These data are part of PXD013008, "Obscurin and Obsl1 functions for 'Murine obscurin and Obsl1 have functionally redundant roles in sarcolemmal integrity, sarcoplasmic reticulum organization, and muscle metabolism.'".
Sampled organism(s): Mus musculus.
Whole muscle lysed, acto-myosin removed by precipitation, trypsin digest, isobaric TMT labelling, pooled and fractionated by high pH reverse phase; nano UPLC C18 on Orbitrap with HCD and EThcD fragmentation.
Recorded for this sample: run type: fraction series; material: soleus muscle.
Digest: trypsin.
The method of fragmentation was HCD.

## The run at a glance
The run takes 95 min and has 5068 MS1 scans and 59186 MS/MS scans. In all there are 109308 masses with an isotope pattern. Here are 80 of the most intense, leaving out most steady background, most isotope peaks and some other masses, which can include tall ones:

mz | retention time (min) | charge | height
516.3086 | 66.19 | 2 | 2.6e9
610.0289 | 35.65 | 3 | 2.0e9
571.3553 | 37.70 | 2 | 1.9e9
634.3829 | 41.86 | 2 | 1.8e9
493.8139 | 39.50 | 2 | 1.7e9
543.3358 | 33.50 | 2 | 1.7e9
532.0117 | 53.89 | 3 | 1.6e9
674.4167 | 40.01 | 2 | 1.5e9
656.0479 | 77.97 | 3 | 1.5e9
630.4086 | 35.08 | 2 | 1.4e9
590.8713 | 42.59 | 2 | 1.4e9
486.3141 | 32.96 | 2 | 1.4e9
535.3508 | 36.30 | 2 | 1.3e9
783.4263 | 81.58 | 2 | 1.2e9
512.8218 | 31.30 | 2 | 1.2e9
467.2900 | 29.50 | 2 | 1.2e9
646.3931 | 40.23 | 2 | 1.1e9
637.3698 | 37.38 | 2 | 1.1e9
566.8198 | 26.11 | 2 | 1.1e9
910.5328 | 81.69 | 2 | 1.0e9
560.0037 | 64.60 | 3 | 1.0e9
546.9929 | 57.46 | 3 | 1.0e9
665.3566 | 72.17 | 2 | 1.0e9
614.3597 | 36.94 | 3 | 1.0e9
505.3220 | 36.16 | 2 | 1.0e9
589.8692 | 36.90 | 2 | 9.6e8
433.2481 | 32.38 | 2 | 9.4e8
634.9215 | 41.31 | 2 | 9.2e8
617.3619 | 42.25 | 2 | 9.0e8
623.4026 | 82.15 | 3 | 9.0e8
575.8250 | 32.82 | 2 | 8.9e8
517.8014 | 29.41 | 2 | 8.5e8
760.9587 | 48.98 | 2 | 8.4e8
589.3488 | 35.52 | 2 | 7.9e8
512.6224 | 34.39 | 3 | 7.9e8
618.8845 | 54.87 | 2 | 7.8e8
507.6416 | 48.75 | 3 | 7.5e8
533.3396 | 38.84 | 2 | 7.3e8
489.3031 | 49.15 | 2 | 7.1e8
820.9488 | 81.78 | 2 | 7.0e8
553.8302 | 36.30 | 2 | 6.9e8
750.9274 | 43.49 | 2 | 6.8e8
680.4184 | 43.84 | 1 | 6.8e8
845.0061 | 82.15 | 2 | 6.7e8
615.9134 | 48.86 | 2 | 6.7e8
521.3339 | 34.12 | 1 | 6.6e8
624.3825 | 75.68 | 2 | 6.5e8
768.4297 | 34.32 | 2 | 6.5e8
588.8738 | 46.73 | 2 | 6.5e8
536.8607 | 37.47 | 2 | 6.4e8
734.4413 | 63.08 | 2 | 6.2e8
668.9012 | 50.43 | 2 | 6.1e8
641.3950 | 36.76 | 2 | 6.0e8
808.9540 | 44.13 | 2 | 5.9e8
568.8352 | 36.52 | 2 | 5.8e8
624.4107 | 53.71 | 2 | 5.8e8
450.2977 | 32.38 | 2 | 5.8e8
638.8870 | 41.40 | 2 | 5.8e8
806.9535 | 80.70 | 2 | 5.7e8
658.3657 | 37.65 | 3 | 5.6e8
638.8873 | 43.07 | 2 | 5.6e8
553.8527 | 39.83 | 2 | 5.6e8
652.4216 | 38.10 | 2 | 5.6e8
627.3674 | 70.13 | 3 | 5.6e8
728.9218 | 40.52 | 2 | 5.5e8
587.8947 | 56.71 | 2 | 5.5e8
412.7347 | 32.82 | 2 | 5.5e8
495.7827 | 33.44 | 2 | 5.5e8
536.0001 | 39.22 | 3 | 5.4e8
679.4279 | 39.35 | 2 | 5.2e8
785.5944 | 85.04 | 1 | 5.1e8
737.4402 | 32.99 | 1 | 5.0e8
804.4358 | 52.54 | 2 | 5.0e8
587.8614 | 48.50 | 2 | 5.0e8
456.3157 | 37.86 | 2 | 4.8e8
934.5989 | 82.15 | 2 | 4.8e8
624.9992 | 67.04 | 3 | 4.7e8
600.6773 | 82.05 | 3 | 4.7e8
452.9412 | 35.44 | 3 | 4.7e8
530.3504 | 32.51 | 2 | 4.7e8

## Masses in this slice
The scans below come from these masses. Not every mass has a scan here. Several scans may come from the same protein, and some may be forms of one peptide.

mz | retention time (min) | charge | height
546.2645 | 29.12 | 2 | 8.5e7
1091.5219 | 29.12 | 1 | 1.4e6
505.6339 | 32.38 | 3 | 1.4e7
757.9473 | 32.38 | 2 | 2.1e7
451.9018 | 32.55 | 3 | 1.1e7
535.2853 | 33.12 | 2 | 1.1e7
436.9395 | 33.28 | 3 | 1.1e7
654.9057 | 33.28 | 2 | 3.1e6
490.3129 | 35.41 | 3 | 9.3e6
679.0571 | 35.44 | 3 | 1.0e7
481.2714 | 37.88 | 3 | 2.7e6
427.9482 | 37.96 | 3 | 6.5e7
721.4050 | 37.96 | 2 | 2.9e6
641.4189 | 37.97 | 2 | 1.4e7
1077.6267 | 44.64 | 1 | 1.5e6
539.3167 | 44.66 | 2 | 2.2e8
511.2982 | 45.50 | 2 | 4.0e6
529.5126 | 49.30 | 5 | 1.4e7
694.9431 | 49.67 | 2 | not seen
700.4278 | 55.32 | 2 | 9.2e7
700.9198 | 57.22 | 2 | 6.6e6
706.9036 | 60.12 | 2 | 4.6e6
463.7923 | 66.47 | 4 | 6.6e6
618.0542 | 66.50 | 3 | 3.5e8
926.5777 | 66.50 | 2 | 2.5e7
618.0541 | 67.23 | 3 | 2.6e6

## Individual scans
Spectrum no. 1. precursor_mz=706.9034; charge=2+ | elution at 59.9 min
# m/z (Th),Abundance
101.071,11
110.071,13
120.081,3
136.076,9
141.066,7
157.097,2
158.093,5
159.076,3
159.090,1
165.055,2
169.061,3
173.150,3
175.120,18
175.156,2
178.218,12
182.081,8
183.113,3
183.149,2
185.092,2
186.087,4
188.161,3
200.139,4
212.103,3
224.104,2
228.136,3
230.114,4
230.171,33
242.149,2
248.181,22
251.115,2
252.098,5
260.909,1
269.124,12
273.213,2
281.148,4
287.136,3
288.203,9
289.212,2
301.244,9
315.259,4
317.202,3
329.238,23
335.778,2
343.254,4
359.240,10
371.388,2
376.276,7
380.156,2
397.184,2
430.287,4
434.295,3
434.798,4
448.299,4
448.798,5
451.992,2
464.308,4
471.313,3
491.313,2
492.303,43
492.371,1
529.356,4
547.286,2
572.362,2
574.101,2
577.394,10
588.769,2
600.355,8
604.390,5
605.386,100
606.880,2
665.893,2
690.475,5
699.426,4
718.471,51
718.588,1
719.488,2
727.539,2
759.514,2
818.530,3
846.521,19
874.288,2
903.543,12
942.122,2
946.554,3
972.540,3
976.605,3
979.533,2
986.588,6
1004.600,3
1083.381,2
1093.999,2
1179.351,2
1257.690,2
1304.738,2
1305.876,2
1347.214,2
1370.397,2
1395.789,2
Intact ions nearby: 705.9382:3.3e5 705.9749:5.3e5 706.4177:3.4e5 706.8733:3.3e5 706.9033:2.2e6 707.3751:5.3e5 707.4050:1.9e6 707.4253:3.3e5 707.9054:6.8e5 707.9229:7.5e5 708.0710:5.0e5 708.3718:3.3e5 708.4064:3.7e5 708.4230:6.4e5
Sequences that fit: {"(tmt)-VYLIQGTQVY": "confident"}
Source protein: Hemopexin (Hpx, Q91X72)
Annotation: b3 (605.386) | b4 (718.471) | b2 (492.303) | whole tag (230.171) | b1 (329.238) | b5 (846.521) | QGT-H2O internal (269.124) | b6 (903.543) | imm. Q (101.071) | a3 (577.394) | imm. Y (136.076) | a1 (301.244) | y1 (182.081) | GT-H2O internal (141.066) | b7-H2O (986.588) | QG-CO internal (158.093) | a4 (690.475) | QG internal (186.087) | a2 (464.308) | TQ internal (230.114) | QV-CO internal (200.139) | y2 (281.148) | GT internal (159.076) | b7 (1004.600) | a7 (976.605) | TQ-H2O internal (212.103) | a5 (818.530) | QV internal (228.136) | QGT internal (287.136) | IQ internal (242.149)

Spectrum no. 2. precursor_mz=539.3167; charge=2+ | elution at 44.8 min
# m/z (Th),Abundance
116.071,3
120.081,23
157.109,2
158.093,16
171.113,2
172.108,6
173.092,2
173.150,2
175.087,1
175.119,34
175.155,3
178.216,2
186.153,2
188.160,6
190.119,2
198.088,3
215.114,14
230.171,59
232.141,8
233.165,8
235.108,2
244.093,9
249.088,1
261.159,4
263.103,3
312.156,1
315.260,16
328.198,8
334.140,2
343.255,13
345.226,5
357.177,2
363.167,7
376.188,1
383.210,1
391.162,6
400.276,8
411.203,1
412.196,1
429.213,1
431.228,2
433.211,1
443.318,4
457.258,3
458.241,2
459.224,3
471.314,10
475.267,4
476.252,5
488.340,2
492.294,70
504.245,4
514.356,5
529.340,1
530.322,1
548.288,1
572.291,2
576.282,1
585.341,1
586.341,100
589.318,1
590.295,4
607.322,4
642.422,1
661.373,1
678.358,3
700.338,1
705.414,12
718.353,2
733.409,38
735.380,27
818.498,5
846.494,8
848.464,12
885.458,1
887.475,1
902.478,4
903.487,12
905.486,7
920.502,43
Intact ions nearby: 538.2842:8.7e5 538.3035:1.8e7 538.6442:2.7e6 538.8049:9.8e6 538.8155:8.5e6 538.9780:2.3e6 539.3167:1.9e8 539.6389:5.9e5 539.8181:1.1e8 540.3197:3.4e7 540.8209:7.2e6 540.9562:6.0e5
Sequences that fit: {"(tmt)-IGADFLGR": "confident"}
Source protein: Aspartate aminotransferase, cytoplasmic (Got1, P05201)
Annotation: b4 (586.341) | y4 (492.294) | whole tag (230.171) | b5 (733.409) | y1 (175.119) | y7 (735.380) | imm. F (120.081) | y1-NH3 (158.093) | a1 (315.260) | y2-NH3 (215.114) | b1 (343.255) | a5 (705.414) | b3 (471.314) | GAD internal (244.093) | FL-CO internal (233.165) | y3-NH3 (328.198) | b2 (400.276) | b6 (846.494) | y2 (232.141) | GADF internal (391.162) | y3 (345.226) | a6 (818.498) | a3 (443.318) | y4-NH3 (475.267) | y5 (607.322) | FL internal (261.159) | y5-NH3 (590.295) | y6 (678.358) | DF internal (263.103) | DF-CO internal (235.108) | y7-NH3 (718.353) | ADF internal (334.140) | LG internal (171.113) | y1-H2O (157.109) | DFLG internal (433.211) | DFL internal (376.188)

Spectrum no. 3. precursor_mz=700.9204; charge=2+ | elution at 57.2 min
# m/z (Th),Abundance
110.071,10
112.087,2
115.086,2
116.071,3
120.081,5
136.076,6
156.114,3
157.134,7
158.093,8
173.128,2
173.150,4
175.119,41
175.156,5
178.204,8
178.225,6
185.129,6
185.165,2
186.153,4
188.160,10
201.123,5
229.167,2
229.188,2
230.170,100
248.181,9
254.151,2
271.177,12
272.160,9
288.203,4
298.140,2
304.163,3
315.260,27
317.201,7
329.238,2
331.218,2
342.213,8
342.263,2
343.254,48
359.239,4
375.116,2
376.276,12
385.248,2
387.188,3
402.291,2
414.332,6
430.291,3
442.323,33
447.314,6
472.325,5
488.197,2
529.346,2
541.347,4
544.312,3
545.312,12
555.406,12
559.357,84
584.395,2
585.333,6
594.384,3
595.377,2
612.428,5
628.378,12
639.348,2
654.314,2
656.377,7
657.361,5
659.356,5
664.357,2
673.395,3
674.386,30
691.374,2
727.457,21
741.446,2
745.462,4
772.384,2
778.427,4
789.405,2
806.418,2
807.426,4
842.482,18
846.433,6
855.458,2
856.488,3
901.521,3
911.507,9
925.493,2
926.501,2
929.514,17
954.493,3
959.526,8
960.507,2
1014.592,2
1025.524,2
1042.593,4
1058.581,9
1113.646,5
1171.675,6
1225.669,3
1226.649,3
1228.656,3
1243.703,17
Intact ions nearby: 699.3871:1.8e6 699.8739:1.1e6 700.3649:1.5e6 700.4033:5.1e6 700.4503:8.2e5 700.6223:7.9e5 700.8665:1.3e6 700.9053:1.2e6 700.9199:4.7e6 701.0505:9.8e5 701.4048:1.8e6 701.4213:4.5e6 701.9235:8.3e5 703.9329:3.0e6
Sequences that fit: {"(tmt)-LVLGDN(deam)SLAIR": "confident"}
Source protein: Aspartate aminotransferase, cytoplasmic (Got1, P05201)
Annotation: whole tag (230.170) | y5 (559.357) | b1 (343.254) | y1 (175.119) | b2 (442.323) | y6 (674.386) | a1 (315.260) | b5 (727.457) | b6 (842.482) | b7 (929.514) | y2-NH3 (271.177) | b3 (555.406) | y10 (1058.581) | b7-H2O (911.507) | SLA internal (272.160) | y3-NH3 (342.213) | y1-NH3 (158.093) | LA-CO internal (157.134) | y6-H2O (656.377) | a2 (414.332) | y8 (846.433) | LA internal (185.129) | b4 (612.428) | y6-NH3 (657.361) | SL internal (201.123) | y4 (472.325) | y3 (359.239) | y2 (288.203) | b8 (1042.593) | y5-H2O (541.347) | a7 (901.521) | N(deam)SLA internal (387.188) | y7 (789.405) | imm. R-NH3 (112.087) | SLA-H2O internal (254.151) | SL-CO internal (173.128) | y7-NH3 (772.384) | GDN(deam)S internal (375.116) | SLAI internal (385.248)

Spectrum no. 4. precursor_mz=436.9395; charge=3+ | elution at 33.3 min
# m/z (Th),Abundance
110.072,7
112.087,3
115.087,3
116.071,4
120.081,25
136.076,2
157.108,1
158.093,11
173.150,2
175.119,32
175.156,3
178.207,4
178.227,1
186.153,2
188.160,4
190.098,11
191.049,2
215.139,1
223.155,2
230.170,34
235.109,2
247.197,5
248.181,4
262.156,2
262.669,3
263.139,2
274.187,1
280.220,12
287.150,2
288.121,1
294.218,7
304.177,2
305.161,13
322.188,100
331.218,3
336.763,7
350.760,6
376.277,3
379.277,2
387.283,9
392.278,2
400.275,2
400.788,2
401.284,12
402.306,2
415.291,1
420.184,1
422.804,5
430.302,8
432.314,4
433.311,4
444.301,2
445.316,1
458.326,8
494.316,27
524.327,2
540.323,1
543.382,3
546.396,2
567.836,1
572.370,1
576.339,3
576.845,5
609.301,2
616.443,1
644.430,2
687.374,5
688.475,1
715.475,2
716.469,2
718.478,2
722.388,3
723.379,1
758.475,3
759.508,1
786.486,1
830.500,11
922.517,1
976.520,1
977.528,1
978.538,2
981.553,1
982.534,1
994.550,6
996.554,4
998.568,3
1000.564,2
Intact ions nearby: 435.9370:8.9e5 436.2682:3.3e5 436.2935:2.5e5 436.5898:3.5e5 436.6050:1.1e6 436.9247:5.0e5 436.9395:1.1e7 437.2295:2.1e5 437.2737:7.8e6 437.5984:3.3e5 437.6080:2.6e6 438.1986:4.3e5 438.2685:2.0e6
Sequences that fit: {"(tmt)-K(tmt)LTADFR": "probable"}
Source protein: Aspartate aminotransferase, cytoplasmic (Got1, P05201)
Annotation: y2 (322.188) | whole tag (230.170) | y1 (175.119) | b5^2 (494.316) | imm. F (120.081) | y2-NH3 (305.161) | b3^2 (401.284) | y1-NH3 (158.093) | b1^2 (294.218) | b2^2 (350.760) | y6 (722.388) | imm. R-NH3 (112.087) | b3-H2O^2 (392.278) | y5 (609.301) | y2-H2O (304.177) | LT internal (215.139) | y1-H2O (157.108) | TAD internal (288.121) | y3-NH3 (420.184)

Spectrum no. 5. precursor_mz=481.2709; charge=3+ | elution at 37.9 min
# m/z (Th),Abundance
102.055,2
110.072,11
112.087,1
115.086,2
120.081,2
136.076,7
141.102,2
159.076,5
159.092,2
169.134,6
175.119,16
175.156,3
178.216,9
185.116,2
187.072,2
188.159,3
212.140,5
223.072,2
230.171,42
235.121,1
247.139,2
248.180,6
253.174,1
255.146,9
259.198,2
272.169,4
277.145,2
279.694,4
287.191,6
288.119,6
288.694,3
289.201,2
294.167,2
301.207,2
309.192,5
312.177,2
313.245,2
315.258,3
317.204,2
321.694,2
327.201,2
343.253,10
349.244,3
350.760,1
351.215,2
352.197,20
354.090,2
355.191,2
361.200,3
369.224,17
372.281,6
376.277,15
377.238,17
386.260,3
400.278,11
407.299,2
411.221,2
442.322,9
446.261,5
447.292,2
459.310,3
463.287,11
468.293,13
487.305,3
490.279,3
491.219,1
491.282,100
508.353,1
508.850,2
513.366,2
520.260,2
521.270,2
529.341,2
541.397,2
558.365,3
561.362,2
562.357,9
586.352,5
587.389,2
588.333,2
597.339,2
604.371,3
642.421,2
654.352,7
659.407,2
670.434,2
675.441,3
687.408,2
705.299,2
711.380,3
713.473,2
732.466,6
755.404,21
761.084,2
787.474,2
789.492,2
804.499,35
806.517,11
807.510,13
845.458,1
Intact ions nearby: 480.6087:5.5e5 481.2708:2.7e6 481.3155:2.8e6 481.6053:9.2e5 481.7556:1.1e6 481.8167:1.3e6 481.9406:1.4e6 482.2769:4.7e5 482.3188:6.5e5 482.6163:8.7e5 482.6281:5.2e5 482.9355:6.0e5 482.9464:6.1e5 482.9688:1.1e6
Sequences that fit: {"(tmt)-FNPVTGEVPPR": "confident"}
Source protein: Hemopexin (Hpx, Q91X72)
Annotation: b2 (491.282) | whole tag (230.171) | y7 (755.404) | y3-NH3 (352.197) | b1 (377.238) | y3 (369.224) | y1 (175.119) | y4 (468.293) | a2 (463.287) | y2-NH3 (255.146) | y6 (654.352) | TGE internal (288.119) | TG internal (159.076) | y2 (272.169) | a1 (349.244) | y3-H2O (351.215) | imm. F (120.081) | b4 (687.408) | b3 (588.333) | y5 (597.339) | a4 (659.407) | imm. E (102.055) | y3^2 (185.116) | GE internal (187.072) | imm. R-NH3 (112.087)

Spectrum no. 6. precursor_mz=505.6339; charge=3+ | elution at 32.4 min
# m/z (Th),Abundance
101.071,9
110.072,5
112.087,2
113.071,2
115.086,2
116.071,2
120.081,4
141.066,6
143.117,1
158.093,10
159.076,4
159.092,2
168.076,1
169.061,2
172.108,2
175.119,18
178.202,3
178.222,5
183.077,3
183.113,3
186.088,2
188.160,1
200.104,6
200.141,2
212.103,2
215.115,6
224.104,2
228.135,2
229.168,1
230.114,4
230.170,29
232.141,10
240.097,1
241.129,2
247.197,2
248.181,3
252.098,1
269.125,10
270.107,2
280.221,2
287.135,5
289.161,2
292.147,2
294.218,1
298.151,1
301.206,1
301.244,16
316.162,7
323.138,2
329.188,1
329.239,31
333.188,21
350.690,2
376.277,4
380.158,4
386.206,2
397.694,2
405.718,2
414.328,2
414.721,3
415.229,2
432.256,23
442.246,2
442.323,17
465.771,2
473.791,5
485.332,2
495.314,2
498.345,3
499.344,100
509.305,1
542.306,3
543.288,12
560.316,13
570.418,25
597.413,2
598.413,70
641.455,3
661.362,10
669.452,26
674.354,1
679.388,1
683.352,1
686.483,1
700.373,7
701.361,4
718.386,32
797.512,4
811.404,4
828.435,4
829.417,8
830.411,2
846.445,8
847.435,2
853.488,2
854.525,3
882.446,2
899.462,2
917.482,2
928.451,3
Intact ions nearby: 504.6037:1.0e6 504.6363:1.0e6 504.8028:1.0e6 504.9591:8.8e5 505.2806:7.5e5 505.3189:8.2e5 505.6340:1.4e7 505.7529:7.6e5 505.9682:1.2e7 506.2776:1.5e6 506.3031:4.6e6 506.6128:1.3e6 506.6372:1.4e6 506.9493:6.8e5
Sequences that fit: {"(tmt)-VIGVAQGTQVTGR": "confident"}
Source protein: Proliferation-associated protein 2G4 (Pa2g4, P50580)
Annotation: b3 (499.344) | b4 (598.413) | y7 (718.386) | b1 (329.239) | whole tag (230.170) | b5 (669.452) | a4 (570.418) | y4 (432.256) | y3 (333.188) | y1 (175.119) | b2 (442.323) | a1 (301.244) | y5 (560.316) | y5-NH3 (543.288) | y1-NH3 (158.093) | y6 (661.362) | QGT-H2O internal (269.125) | y2 (232.141) | imm. Q (101.071) | y8-NH3 (829.417) | y8 (846.445) | y3-NH3 (316.162) | y7-H2O (700.373) | y2-NH3 (215.115) | AQ internal (200.104) | GT-H2O internal (141.066) | QGT internal (287.135) | TQ internal (230.114) | y7-NH3 (701.361) | y8-H2O (828.435) | b6 (797.512) | GT internal (159.076) | y8-H2O^2 (414.721) | a5 (641.455) | y5-H2O (542.306) | b7 (854.525) | QG internal (186.088) | y4-NH3 (415.229) | a2 (414.328) | TQ-H2O internal (212.103) | y7-H2O^2 (350.690) | AQ-CO internal (172.108) | imm. R-NH3 (112.087) | GTQV internal (386.206) | y9-H2O (899.462) | QV-CO internal (200.141) | y9 (917.482) | QV internal (228.135)

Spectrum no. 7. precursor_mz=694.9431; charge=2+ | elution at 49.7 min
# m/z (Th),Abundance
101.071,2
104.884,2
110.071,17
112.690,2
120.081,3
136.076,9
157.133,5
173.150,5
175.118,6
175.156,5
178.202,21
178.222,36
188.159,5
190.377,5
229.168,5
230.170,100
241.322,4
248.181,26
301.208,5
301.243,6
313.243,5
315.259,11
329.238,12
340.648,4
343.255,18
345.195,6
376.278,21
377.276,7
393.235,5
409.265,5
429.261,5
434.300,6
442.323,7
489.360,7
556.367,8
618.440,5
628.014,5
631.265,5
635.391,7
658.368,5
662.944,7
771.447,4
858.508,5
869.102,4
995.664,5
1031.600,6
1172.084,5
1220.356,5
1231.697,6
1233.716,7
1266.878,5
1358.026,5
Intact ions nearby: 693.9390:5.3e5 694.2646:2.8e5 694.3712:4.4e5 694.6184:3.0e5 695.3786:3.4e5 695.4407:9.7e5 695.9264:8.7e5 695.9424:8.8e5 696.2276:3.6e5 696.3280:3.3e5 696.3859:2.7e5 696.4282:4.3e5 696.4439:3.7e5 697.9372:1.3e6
Sequences that fit: no reliable match

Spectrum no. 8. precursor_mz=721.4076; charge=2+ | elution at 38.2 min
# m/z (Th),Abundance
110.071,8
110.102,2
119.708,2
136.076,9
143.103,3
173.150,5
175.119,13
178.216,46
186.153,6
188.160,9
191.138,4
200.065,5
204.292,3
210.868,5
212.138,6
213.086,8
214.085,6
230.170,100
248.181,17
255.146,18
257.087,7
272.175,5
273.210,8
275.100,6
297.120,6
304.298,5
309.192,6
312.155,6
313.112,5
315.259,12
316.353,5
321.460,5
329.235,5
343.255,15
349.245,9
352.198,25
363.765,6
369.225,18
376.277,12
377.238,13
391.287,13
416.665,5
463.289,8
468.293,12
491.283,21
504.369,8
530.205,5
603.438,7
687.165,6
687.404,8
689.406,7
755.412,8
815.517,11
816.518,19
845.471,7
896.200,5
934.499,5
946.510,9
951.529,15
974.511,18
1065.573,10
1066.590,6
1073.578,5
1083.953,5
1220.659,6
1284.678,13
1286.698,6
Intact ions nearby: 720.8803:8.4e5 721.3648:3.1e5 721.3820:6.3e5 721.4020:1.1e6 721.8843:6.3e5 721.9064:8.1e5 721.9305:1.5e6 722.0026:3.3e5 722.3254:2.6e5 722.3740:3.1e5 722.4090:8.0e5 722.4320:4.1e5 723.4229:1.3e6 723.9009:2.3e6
Same neutral mass as scan 5, at another charge and at about the same time. Shared peaks include that scan's b1, b2, b4, y1, y2, y3, y4 and y7.
Sequences that fit: {"(tmt)-FNPVTGEVPPR": "confident"}
Source protein: Hemopexin (Hpx, Q91X72)
Annotation: whole tag (230.170) | y3-NH3 (352.198) | b2 (491.283) | y3 (369.225) | b7 (974.511) | y2-NH3 (255.146) | y9 (951.529) | b1 (377.238) | y1 (175.119) | y4 (468.293) | y10 (1065.573) | a1 (349.245) | a2 (463.289) | b4 (687.404) | y7 (755.412) | b6 (845.471) | b8 (1073.578) | y2 (272.175) | y9-NH3 (934.499)

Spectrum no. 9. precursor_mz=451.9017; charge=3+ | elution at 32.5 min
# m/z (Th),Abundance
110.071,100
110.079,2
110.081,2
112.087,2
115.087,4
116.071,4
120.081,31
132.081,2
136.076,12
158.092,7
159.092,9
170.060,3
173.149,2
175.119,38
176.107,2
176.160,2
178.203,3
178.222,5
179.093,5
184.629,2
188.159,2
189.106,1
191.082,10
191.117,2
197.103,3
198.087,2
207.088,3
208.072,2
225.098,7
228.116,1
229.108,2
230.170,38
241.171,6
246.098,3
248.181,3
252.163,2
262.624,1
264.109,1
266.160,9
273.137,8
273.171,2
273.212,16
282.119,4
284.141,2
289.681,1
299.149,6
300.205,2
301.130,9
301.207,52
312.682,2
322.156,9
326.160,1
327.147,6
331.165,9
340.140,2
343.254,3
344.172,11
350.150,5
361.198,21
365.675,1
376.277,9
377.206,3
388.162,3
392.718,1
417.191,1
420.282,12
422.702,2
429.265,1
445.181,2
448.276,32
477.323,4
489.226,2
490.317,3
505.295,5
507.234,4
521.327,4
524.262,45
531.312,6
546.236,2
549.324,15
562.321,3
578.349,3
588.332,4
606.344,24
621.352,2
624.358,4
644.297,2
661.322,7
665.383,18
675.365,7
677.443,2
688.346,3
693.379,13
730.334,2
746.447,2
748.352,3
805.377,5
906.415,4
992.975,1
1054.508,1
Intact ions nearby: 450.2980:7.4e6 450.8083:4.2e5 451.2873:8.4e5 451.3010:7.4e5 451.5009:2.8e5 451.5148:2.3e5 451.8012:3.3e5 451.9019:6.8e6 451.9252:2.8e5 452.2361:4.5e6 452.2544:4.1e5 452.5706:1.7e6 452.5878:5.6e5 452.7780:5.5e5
Sequences that fit: {"(tmt)-AFTGSHYWR": "confident"}
Source protein: Hemopexin (Hpx, Q91X72)
Annotation: imm. H (110.071) | b1 (301.207) | y3 (524.262) | whole tag (230.170) | y1 (175.119) | b2 (448.276) | imm. F (120.081) | b4 (606.344) | y2 (361.198) | a5 (665.383) | a1 (273.212) | b3 (549.324) | b5 (693.379) | a2 (420.282) | imm. Y (136.076) | y2-NH3 (344.172) | y4^2 (331.165) | YW-CO internal (322.156) | imm. W (159.092) | HY internal (301.130) | HY-CO internal (273.137) | y4 (661.322) | b5-H2O (675.365) | y1-NH3 (158.092) | SH internal (225.098) | b3-H2O (531.312) | y6 (805.377) | YW internal (350.150) | GSH internal (282.119) | y3-NH3 (507.234) | a3 (521.327) | b4-H2O (588.332) | y7 (906.415) | SH-H2O internal (207.088) | SHY internal (388.162) | y5 (748.352) | SH-CO internal (197.103) | a4 (578.349) | y4-NH3 (644.297) | GSHY internal (445.181) | imm. R-NH3 (112.087) | y5-H2O^2 (365.675) | GSH-H2O internal (264.109)

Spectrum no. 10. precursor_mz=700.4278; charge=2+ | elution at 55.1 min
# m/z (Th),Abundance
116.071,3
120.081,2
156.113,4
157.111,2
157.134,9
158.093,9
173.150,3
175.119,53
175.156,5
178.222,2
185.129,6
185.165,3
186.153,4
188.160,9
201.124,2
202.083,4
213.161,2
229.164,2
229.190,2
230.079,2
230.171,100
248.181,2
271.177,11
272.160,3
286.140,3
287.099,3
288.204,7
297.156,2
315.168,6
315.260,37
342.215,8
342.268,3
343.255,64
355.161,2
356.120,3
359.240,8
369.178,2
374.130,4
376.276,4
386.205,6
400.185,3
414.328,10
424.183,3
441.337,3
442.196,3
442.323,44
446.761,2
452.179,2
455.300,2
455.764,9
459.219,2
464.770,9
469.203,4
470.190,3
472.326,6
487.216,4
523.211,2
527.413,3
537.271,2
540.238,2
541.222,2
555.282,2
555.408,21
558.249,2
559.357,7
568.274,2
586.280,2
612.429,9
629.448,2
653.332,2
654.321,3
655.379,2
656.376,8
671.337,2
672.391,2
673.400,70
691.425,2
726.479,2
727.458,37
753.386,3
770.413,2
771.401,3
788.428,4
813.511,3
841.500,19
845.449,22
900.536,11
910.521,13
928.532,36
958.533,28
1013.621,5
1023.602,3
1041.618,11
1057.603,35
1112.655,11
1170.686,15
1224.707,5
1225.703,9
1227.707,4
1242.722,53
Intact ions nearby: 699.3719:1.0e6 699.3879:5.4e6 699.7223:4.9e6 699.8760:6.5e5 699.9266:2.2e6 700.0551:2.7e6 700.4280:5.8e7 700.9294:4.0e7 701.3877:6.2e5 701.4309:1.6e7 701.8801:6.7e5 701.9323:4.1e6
Relative to scan 3, this peptide measures about 0.99 Da lighter. The peaks in common include that scan's b3, b4, b5, y1, y2, y3, y4 and y5. Moved by the same mass: that scan's b6 to 841.500, b7 to 928.532, b8 to 1041.618, y6 to 673.400, y7 to 788.428.
Sequences that fit: {"(tmt)-LVLGDNSLAIR": "confident"}
Source protein: Aspartate aminotransferase, cytoplasmic (Got1, P05201)
Annotation: whole tag (230.171) | y6 (673.400) | b1 (343.255) | y1 (175.119) | b2 (442.323) | a1 (315.260) | b5 (727.458) | b7 (928.532) | y10 (1057.603) | y9 (958.533) | y8 (845.449) | b3 (555.408) | b6 (841.500) | b7-H2O (910.521) | y2-NH3 (271.177) | b8 (1041.618) | a7 (900.536) | b9 (1112.655) | a2 (414.328) | y1-NH3 (158.093) | b4 (612.429) | LA-CO internal (157.134) | y6-NH3 (656.376) | y3-NH3 (342.215) | y3 (359.240) | y2 (288.204) | y5 (559.357) | y7-NH3^2 (386.205) | y4 (472.326) | LA internal (185.129) | NSL internal (315.168) | a8 (1013.621) | y7 (788.428) | NS internal (202.083) | GDNS internal (374.130) | b8-H2O (1023.602) | LGDN internal (400.185) | VL-CO internal (185.165) | LGD internal (286.140) | GDN internal (287.099) | y7-NH3 (771.401) | a3 (527.413) | SLA internal (272.160) | p-H2O^2 (691.425) | DN internal (230.079) | VL internal (213.161) | y7-H2O (770.413) | y4-NH3 (455.300) | SL internal (201.124) | NSL-H2O internal (297.156) | y1-H2O (157.111)

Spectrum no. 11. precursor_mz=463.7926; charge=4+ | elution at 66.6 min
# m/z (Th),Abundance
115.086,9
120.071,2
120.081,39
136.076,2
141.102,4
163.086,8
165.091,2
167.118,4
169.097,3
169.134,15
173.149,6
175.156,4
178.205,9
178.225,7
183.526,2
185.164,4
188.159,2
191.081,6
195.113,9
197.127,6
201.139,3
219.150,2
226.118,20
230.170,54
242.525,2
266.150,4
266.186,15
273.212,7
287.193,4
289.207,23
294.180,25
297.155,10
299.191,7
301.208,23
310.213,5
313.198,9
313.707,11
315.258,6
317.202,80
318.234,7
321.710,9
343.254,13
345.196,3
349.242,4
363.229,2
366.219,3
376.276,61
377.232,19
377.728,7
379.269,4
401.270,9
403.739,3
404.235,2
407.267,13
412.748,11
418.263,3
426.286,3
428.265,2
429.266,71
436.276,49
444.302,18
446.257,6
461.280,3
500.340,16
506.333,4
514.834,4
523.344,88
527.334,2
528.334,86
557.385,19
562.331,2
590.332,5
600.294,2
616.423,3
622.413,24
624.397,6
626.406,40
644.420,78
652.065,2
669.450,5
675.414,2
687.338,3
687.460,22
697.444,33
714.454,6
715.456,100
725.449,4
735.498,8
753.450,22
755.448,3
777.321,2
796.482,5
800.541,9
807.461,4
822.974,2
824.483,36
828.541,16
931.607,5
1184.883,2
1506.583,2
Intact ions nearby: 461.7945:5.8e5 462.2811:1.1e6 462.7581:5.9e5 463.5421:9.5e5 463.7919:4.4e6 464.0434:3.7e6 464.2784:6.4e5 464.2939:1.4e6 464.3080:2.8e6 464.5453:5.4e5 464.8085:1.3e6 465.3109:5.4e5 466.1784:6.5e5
Sequences that fit: {"(tmt)-AQVPQAPPVLVFK(tmt)": "confident"}
Source protein: Aspartate aminotransferase, cytoplasmic (Got1, P05201)
Annotation: y2 (523.344) | b3 (528.334) | b2 (429.266) | y1 (376.276) | whole tag (230.170) | imm. F (120.081) | b6 (824.483) | PPV internal (294.180) | y3 (622.413) | b1 (301.208) | b5 (753.450) | a3 (500.340) | PPVL internal (407.267) | PQA internal (297.155) | a2 (401.270) | y4 (735.498) | a1 (273.212) | PQAPPV internal (590.332) | PVL internal (310.213) | APP internal (266.150) | a5 (725.449) | b6-NH3 (807.461) | y7^2 (514.834) | PPVLV internal (506.333)

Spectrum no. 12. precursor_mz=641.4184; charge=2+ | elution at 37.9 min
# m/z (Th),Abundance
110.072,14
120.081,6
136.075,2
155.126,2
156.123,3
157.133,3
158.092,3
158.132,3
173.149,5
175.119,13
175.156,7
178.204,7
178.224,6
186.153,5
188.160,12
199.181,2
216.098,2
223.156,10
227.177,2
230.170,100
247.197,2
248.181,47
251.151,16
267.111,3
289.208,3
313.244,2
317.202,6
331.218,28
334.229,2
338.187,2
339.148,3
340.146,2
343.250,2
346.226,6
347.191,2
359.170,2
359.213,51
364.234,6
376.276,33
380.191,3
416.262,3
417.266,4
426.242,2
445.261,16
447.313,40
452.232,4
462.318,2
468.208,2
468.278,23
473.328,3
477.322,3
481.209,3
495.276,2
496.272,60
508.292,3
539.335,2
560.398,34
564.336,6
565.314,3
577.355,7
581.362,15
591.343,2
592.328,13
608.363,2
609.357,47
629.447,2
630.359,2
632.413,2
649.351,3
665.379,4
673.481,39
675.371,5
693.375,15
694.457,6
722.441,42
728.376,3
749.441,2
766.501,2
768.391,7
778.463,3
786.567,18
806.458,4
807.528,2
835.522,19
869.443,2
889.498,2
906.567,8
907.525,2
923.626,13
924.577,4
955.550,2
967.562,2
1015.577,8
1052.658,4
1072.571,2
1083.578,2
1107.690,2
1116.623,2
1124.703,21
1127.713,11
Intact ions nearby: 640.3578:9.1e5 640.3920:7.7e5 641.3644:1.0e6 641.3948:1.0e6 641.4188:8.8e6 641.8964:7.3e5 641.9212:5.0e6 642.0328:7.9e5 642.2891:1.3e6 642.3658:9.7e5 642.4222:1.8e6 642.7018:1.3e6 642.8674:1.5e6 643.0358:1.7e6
Sequences that fit: {"(tmt)-EHLLLAK(tmt)": "confident"}
Source protein: Elongation factor Tu, mitochondrial (Tufm, Q8BFR5)
Annotation: whole tag (230.170) | b2 (496.272) | b1 (359.213) | b3 (609.357) | b4 (722.441) | y2 (447.313) | y4 (673.481) | y3 (560.398) | y1 (376.276) | a1 (331.218) | a2 (468.278) | b5 (835.522) | y5 (786.567) | HL internal (251.151) | a3 (581.362) | imm. H (110.072) | y6 (923.626) | HL-CO internal (223.156) | b6 (906.567) | HLL internal (364.234) | HLLL internal (477.322) | LL-CO internal (199.181) | a5 (807.528) | b3-H2O (591.343) | p-H2O^2 (632.413) | LL internal (227.177) | y6^2 (462.318)

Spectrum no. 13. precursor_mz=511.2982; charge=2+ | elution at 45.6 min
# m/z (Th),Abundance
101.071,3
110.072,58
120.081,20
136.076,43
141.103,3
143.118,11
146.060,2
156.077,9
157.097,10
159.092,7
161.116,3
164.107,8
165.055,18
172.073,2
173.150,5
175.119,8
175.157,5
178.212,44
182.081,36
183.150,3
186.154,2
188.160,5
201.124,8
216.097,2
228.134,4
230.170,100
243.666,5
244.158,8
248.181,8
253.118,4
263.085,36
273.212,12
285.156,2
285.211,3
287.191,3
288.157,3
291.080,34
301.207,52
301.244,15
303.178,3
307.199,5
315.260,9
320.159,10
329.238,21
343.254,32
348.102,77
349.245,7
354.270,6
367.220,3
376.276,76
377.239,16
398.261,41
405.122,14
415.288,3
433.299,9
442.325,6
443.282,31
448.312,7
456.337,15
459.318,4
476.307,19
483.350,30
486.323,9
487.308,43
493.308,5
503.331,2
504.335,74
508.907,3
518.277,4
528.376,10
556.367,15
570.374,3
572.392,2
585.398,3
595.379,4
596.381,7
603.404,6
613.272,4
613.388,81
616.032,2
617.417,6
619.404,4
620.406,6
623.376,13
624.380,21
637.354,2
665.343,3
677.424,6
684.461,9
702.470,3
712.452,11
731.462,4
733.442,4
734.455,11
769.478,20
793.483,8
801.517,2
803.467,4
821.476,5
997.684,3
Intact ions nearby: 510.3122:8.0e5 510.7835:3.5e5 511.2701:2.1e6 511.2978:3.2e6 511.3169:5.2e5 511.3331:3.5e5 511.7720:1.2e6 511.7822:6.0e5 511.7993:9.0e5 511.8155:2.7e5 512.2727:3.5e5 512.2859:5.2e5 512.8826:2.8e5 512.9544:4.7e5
Sequences that fit: {"(tmt)-VNLGVGAY": "confident"}
Source protein: Aspartate aminotransferase, cytoplasmic (Got1, P05201)
Annotation: whole tag (230.170) | b4 (613.388) | imm. Y (136.076) | y1 (182.081) | b2 (443.282) | b1 (329.238) | b6 (769.478) | a1 (301.244) | b3 (556.367) | b5 (712.452) | a3 (528.376) | a5 (684.461) | y2 (253.118) | VGA internal (228.134) | b4-H2O (595.379) | a2 (415.288) | NLG internal (285.156)

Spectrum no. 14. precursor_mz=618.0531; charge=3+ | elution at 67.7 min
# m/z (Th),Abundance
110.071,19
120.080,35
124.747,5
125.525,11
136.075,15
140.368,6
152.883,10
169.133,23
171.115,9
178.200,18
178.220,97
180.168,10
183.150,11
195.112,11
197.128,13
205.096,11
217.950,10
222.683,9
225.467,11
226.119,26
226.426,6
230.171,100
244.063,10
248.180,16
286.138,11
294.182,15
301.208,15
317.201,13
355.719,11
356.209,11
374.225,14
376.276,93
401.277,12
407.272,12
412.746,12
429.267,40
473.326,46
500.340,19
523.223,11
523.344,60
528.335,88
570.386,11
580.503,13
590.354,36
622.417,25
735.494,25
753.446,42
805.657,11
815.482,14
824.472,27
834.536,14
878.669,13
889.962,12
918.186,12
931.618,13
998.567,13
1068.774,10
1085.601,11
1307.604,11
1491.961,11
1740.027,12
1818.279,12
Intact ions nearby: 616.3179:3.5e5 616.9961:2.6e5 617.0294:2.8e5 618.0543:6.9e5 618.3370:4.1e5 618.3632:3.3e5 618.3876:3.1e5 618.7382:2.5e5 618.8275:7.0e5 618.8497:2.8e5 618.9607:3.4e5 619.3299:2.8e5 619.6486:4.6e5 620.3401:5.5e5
Same neutral mass as scan 11, in a different charge state. Recurring here: that scan's b1, b2, b3, b5, y1, y2, y3 and y4.
Sequences that fit: {"(tmt)-AQVPQAPPVLVFK(tmt)": "confident"}
Source protein: Aspartate aminotransferase, cytoplasmic (Got1, P05201)
Annotation: whole tag (230.171) | y1 (376.276) | b3 (528.335) | y2 (523.344) | b5 (753.446) | b2 (429.267) | imm. F (120.080) | y4 (735.494) | y3 (622.417) | a3 (500.340) | PPV internal (294.182) | b1 (301.208) | y6 (931.618)

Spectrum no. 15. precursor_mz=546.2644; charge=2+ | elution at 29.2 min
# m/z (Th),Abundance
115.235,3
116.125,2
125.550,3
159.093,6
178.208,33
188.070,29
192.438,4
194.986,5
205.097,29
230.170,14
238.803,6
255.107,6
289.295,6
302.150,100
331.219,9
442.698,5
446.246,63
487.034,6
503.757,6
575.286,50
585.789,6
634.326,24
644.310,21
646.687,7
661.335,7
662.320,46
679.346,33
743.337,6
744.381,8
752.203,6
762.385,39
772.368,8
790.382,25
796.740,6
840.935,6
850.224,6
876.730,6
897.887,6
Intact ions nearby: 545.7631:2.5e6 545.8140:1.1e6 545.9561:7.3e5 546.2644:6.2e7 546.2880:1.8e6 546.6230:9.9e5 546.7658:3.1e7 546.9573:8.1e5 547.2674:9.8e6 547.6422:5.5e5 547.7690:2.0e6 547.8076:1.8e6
Sequences that fit: {"(tmt)-TDESQPW": "confident"}
Source protein: Aspartate aminotransferase, cytoplasmic (Got1, P05201)
Annotation: y2 (302.150) | b2 (446.246) | b3 (575.286) | b4 (662.320) | a5 (762.385) | y1 (205.097) | b5 (790.382) | a4 (634.326) | b4-H2O (644.310) | whole tag (230.170) | b1 (331.219) | b5-H2O (772.368) | imm. W (159.093)

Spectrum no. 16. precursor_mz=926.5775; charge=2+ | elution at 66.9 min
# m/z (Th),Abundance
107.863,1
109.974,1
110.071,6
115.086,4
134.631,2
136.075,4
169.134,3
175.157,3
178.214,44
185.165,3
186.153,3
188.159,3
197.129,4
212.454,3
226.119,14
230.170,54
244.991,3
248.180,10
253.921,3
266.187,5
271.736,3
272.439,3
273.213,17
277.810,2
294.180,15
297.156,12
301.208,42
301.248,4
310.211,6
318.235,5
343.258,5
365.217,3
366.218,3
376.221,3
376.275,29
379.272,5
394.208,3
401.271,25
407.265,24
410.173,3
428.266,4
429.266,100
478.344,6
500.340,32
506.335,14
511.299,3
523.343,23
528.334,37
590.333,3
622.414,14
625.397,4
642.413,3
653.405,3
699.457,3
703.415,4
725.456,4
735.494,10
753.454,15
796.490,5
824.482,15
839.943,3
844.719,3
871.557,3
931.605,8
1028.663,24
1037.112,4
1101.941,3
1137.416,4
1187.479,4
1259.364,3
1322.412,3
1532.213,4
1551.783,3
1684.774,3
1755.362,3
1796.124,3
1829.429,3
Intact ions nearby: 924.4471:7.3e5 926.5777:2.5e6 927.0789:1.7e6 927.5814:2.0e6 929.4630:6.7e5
Same neutral mass as scan 11, at another charge and at about the same time. Shared peaks include scan 11's b2, b3, b5, b6, y1, y2, y3 and y4.
Sequences that fit: {"(tmt)-AQVPQAPPVLVFK(tmt)": "confident"}
Source protein: Aspartate aminotransferase, cytoplasmic (Got1, P05201)
Annotation: b2 (429.266) | whole tag (230.170) | b1 (301.208) | b3 (528.334) | a3 (500.340) | y1 (376.275) | a2 (401.271) | PPVL internal (407.265) | y7 (1028.663) | y2 (523.343) | a1 (273.213) | PPV internal (294.180) | b5 (753.454) | b6 (824.482) | PQ internal (226.119) | y7-NH3^2 (506.335) | y3 (622.414) | PQA internal (297.156) | y4 (735.494) | y6 (931.605) | PVL internal (310.211) | a6 (796.490) | VP internal (197.129) | b4 (625.397) | b3-NH3 (511.299) | PQAPPV internal (590.333) | PQAP internal (394.208) | PPVLVF internal (653.405) | VP-CO internal (169.134) | APPV internal (365.217)

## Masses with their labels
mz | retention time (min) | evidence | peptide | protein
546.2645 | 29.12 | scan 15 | (tmt)-TDESQPW | Got1
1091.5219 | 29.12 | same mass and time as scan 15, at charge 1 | (tmt)-TDESQPW | Got1
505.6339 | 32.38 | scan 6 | (tmt)-VIGVAQGTQVTGR | Pa2g4
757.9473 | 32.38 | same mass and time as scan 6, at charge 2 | (tmt)-VIGVAQGTQVTGR | Pa2g4
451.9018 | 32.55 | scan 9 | (tmt)-AFTGSHYWR | Hpx
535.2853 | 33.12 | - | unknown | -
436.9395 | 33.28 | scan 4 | (tmt)-K(tmt)LTADFR | Got1
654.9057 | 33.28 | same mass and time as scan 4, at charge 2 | (tmt)-K(tmt)LTADFR | Got1
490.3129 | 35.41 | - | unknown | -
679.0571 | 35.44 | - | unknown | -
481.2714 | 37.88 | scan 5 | (tmt)-FNPVTGEVPPR | Hpx
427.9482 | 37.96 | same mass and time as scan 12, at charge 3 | (tmt)-EHLLLAK(tmt) | Tufm
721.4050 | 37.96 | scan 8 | (tmt)-FNPVTGEVPPR | Hpx
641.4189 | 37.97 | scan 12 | (tmt)-EHLLLAK(tmt) | Tufm
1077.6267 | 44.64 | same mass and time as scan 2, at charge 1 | (tmt)-IGADFLGR | Got1
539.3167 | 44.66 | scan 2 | (tmt)-IGADFLGR | Got1
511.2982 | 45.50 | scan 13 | (tmt)-VNLGVGAY | Got1
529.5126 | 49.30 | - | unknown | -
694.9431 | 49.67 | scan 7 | unknown | -
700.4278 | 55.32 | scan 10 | (tmt)-LVLGDNSLAIR | Got1
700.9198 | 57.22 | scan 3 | (tmt)-LVLGDN(deam)SLAIR | Got1
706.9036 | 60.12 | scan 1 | (tmt)-VYLIQGTQVY | Hpx
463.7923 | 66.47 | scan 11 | (tmt)-AQVPQAPPVLVFK(tmt) | Got1
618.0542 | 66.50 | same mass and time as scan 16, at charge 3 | (tmt)-AQVPQAPPVLVFK(tmt) | Got1
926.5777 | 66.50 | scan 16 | (tmt)-AQVPQAPPVLVFK(tmt) | Got1
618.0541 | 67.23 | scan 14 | (tmt)-AQVPQAPPVLVFK(tmt) | Got1

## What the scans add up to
- Scans 1, 5, 8 and 9: 3 peptides of Hemopexin (Hpx, Q91X72). These scans cover residues 208-218, 274-282 and 316-325 of its 460 residues.
- Scans 2, 3, 4, 10, 11, 13, 14, 15 and 16: 6 peptides of Aspartate aminotransferase, cytoplasmic (Got1, P05201). These scans cover residues 8-26, 34-41, 43-49, 87-97 and 115-122 of its 413 residues.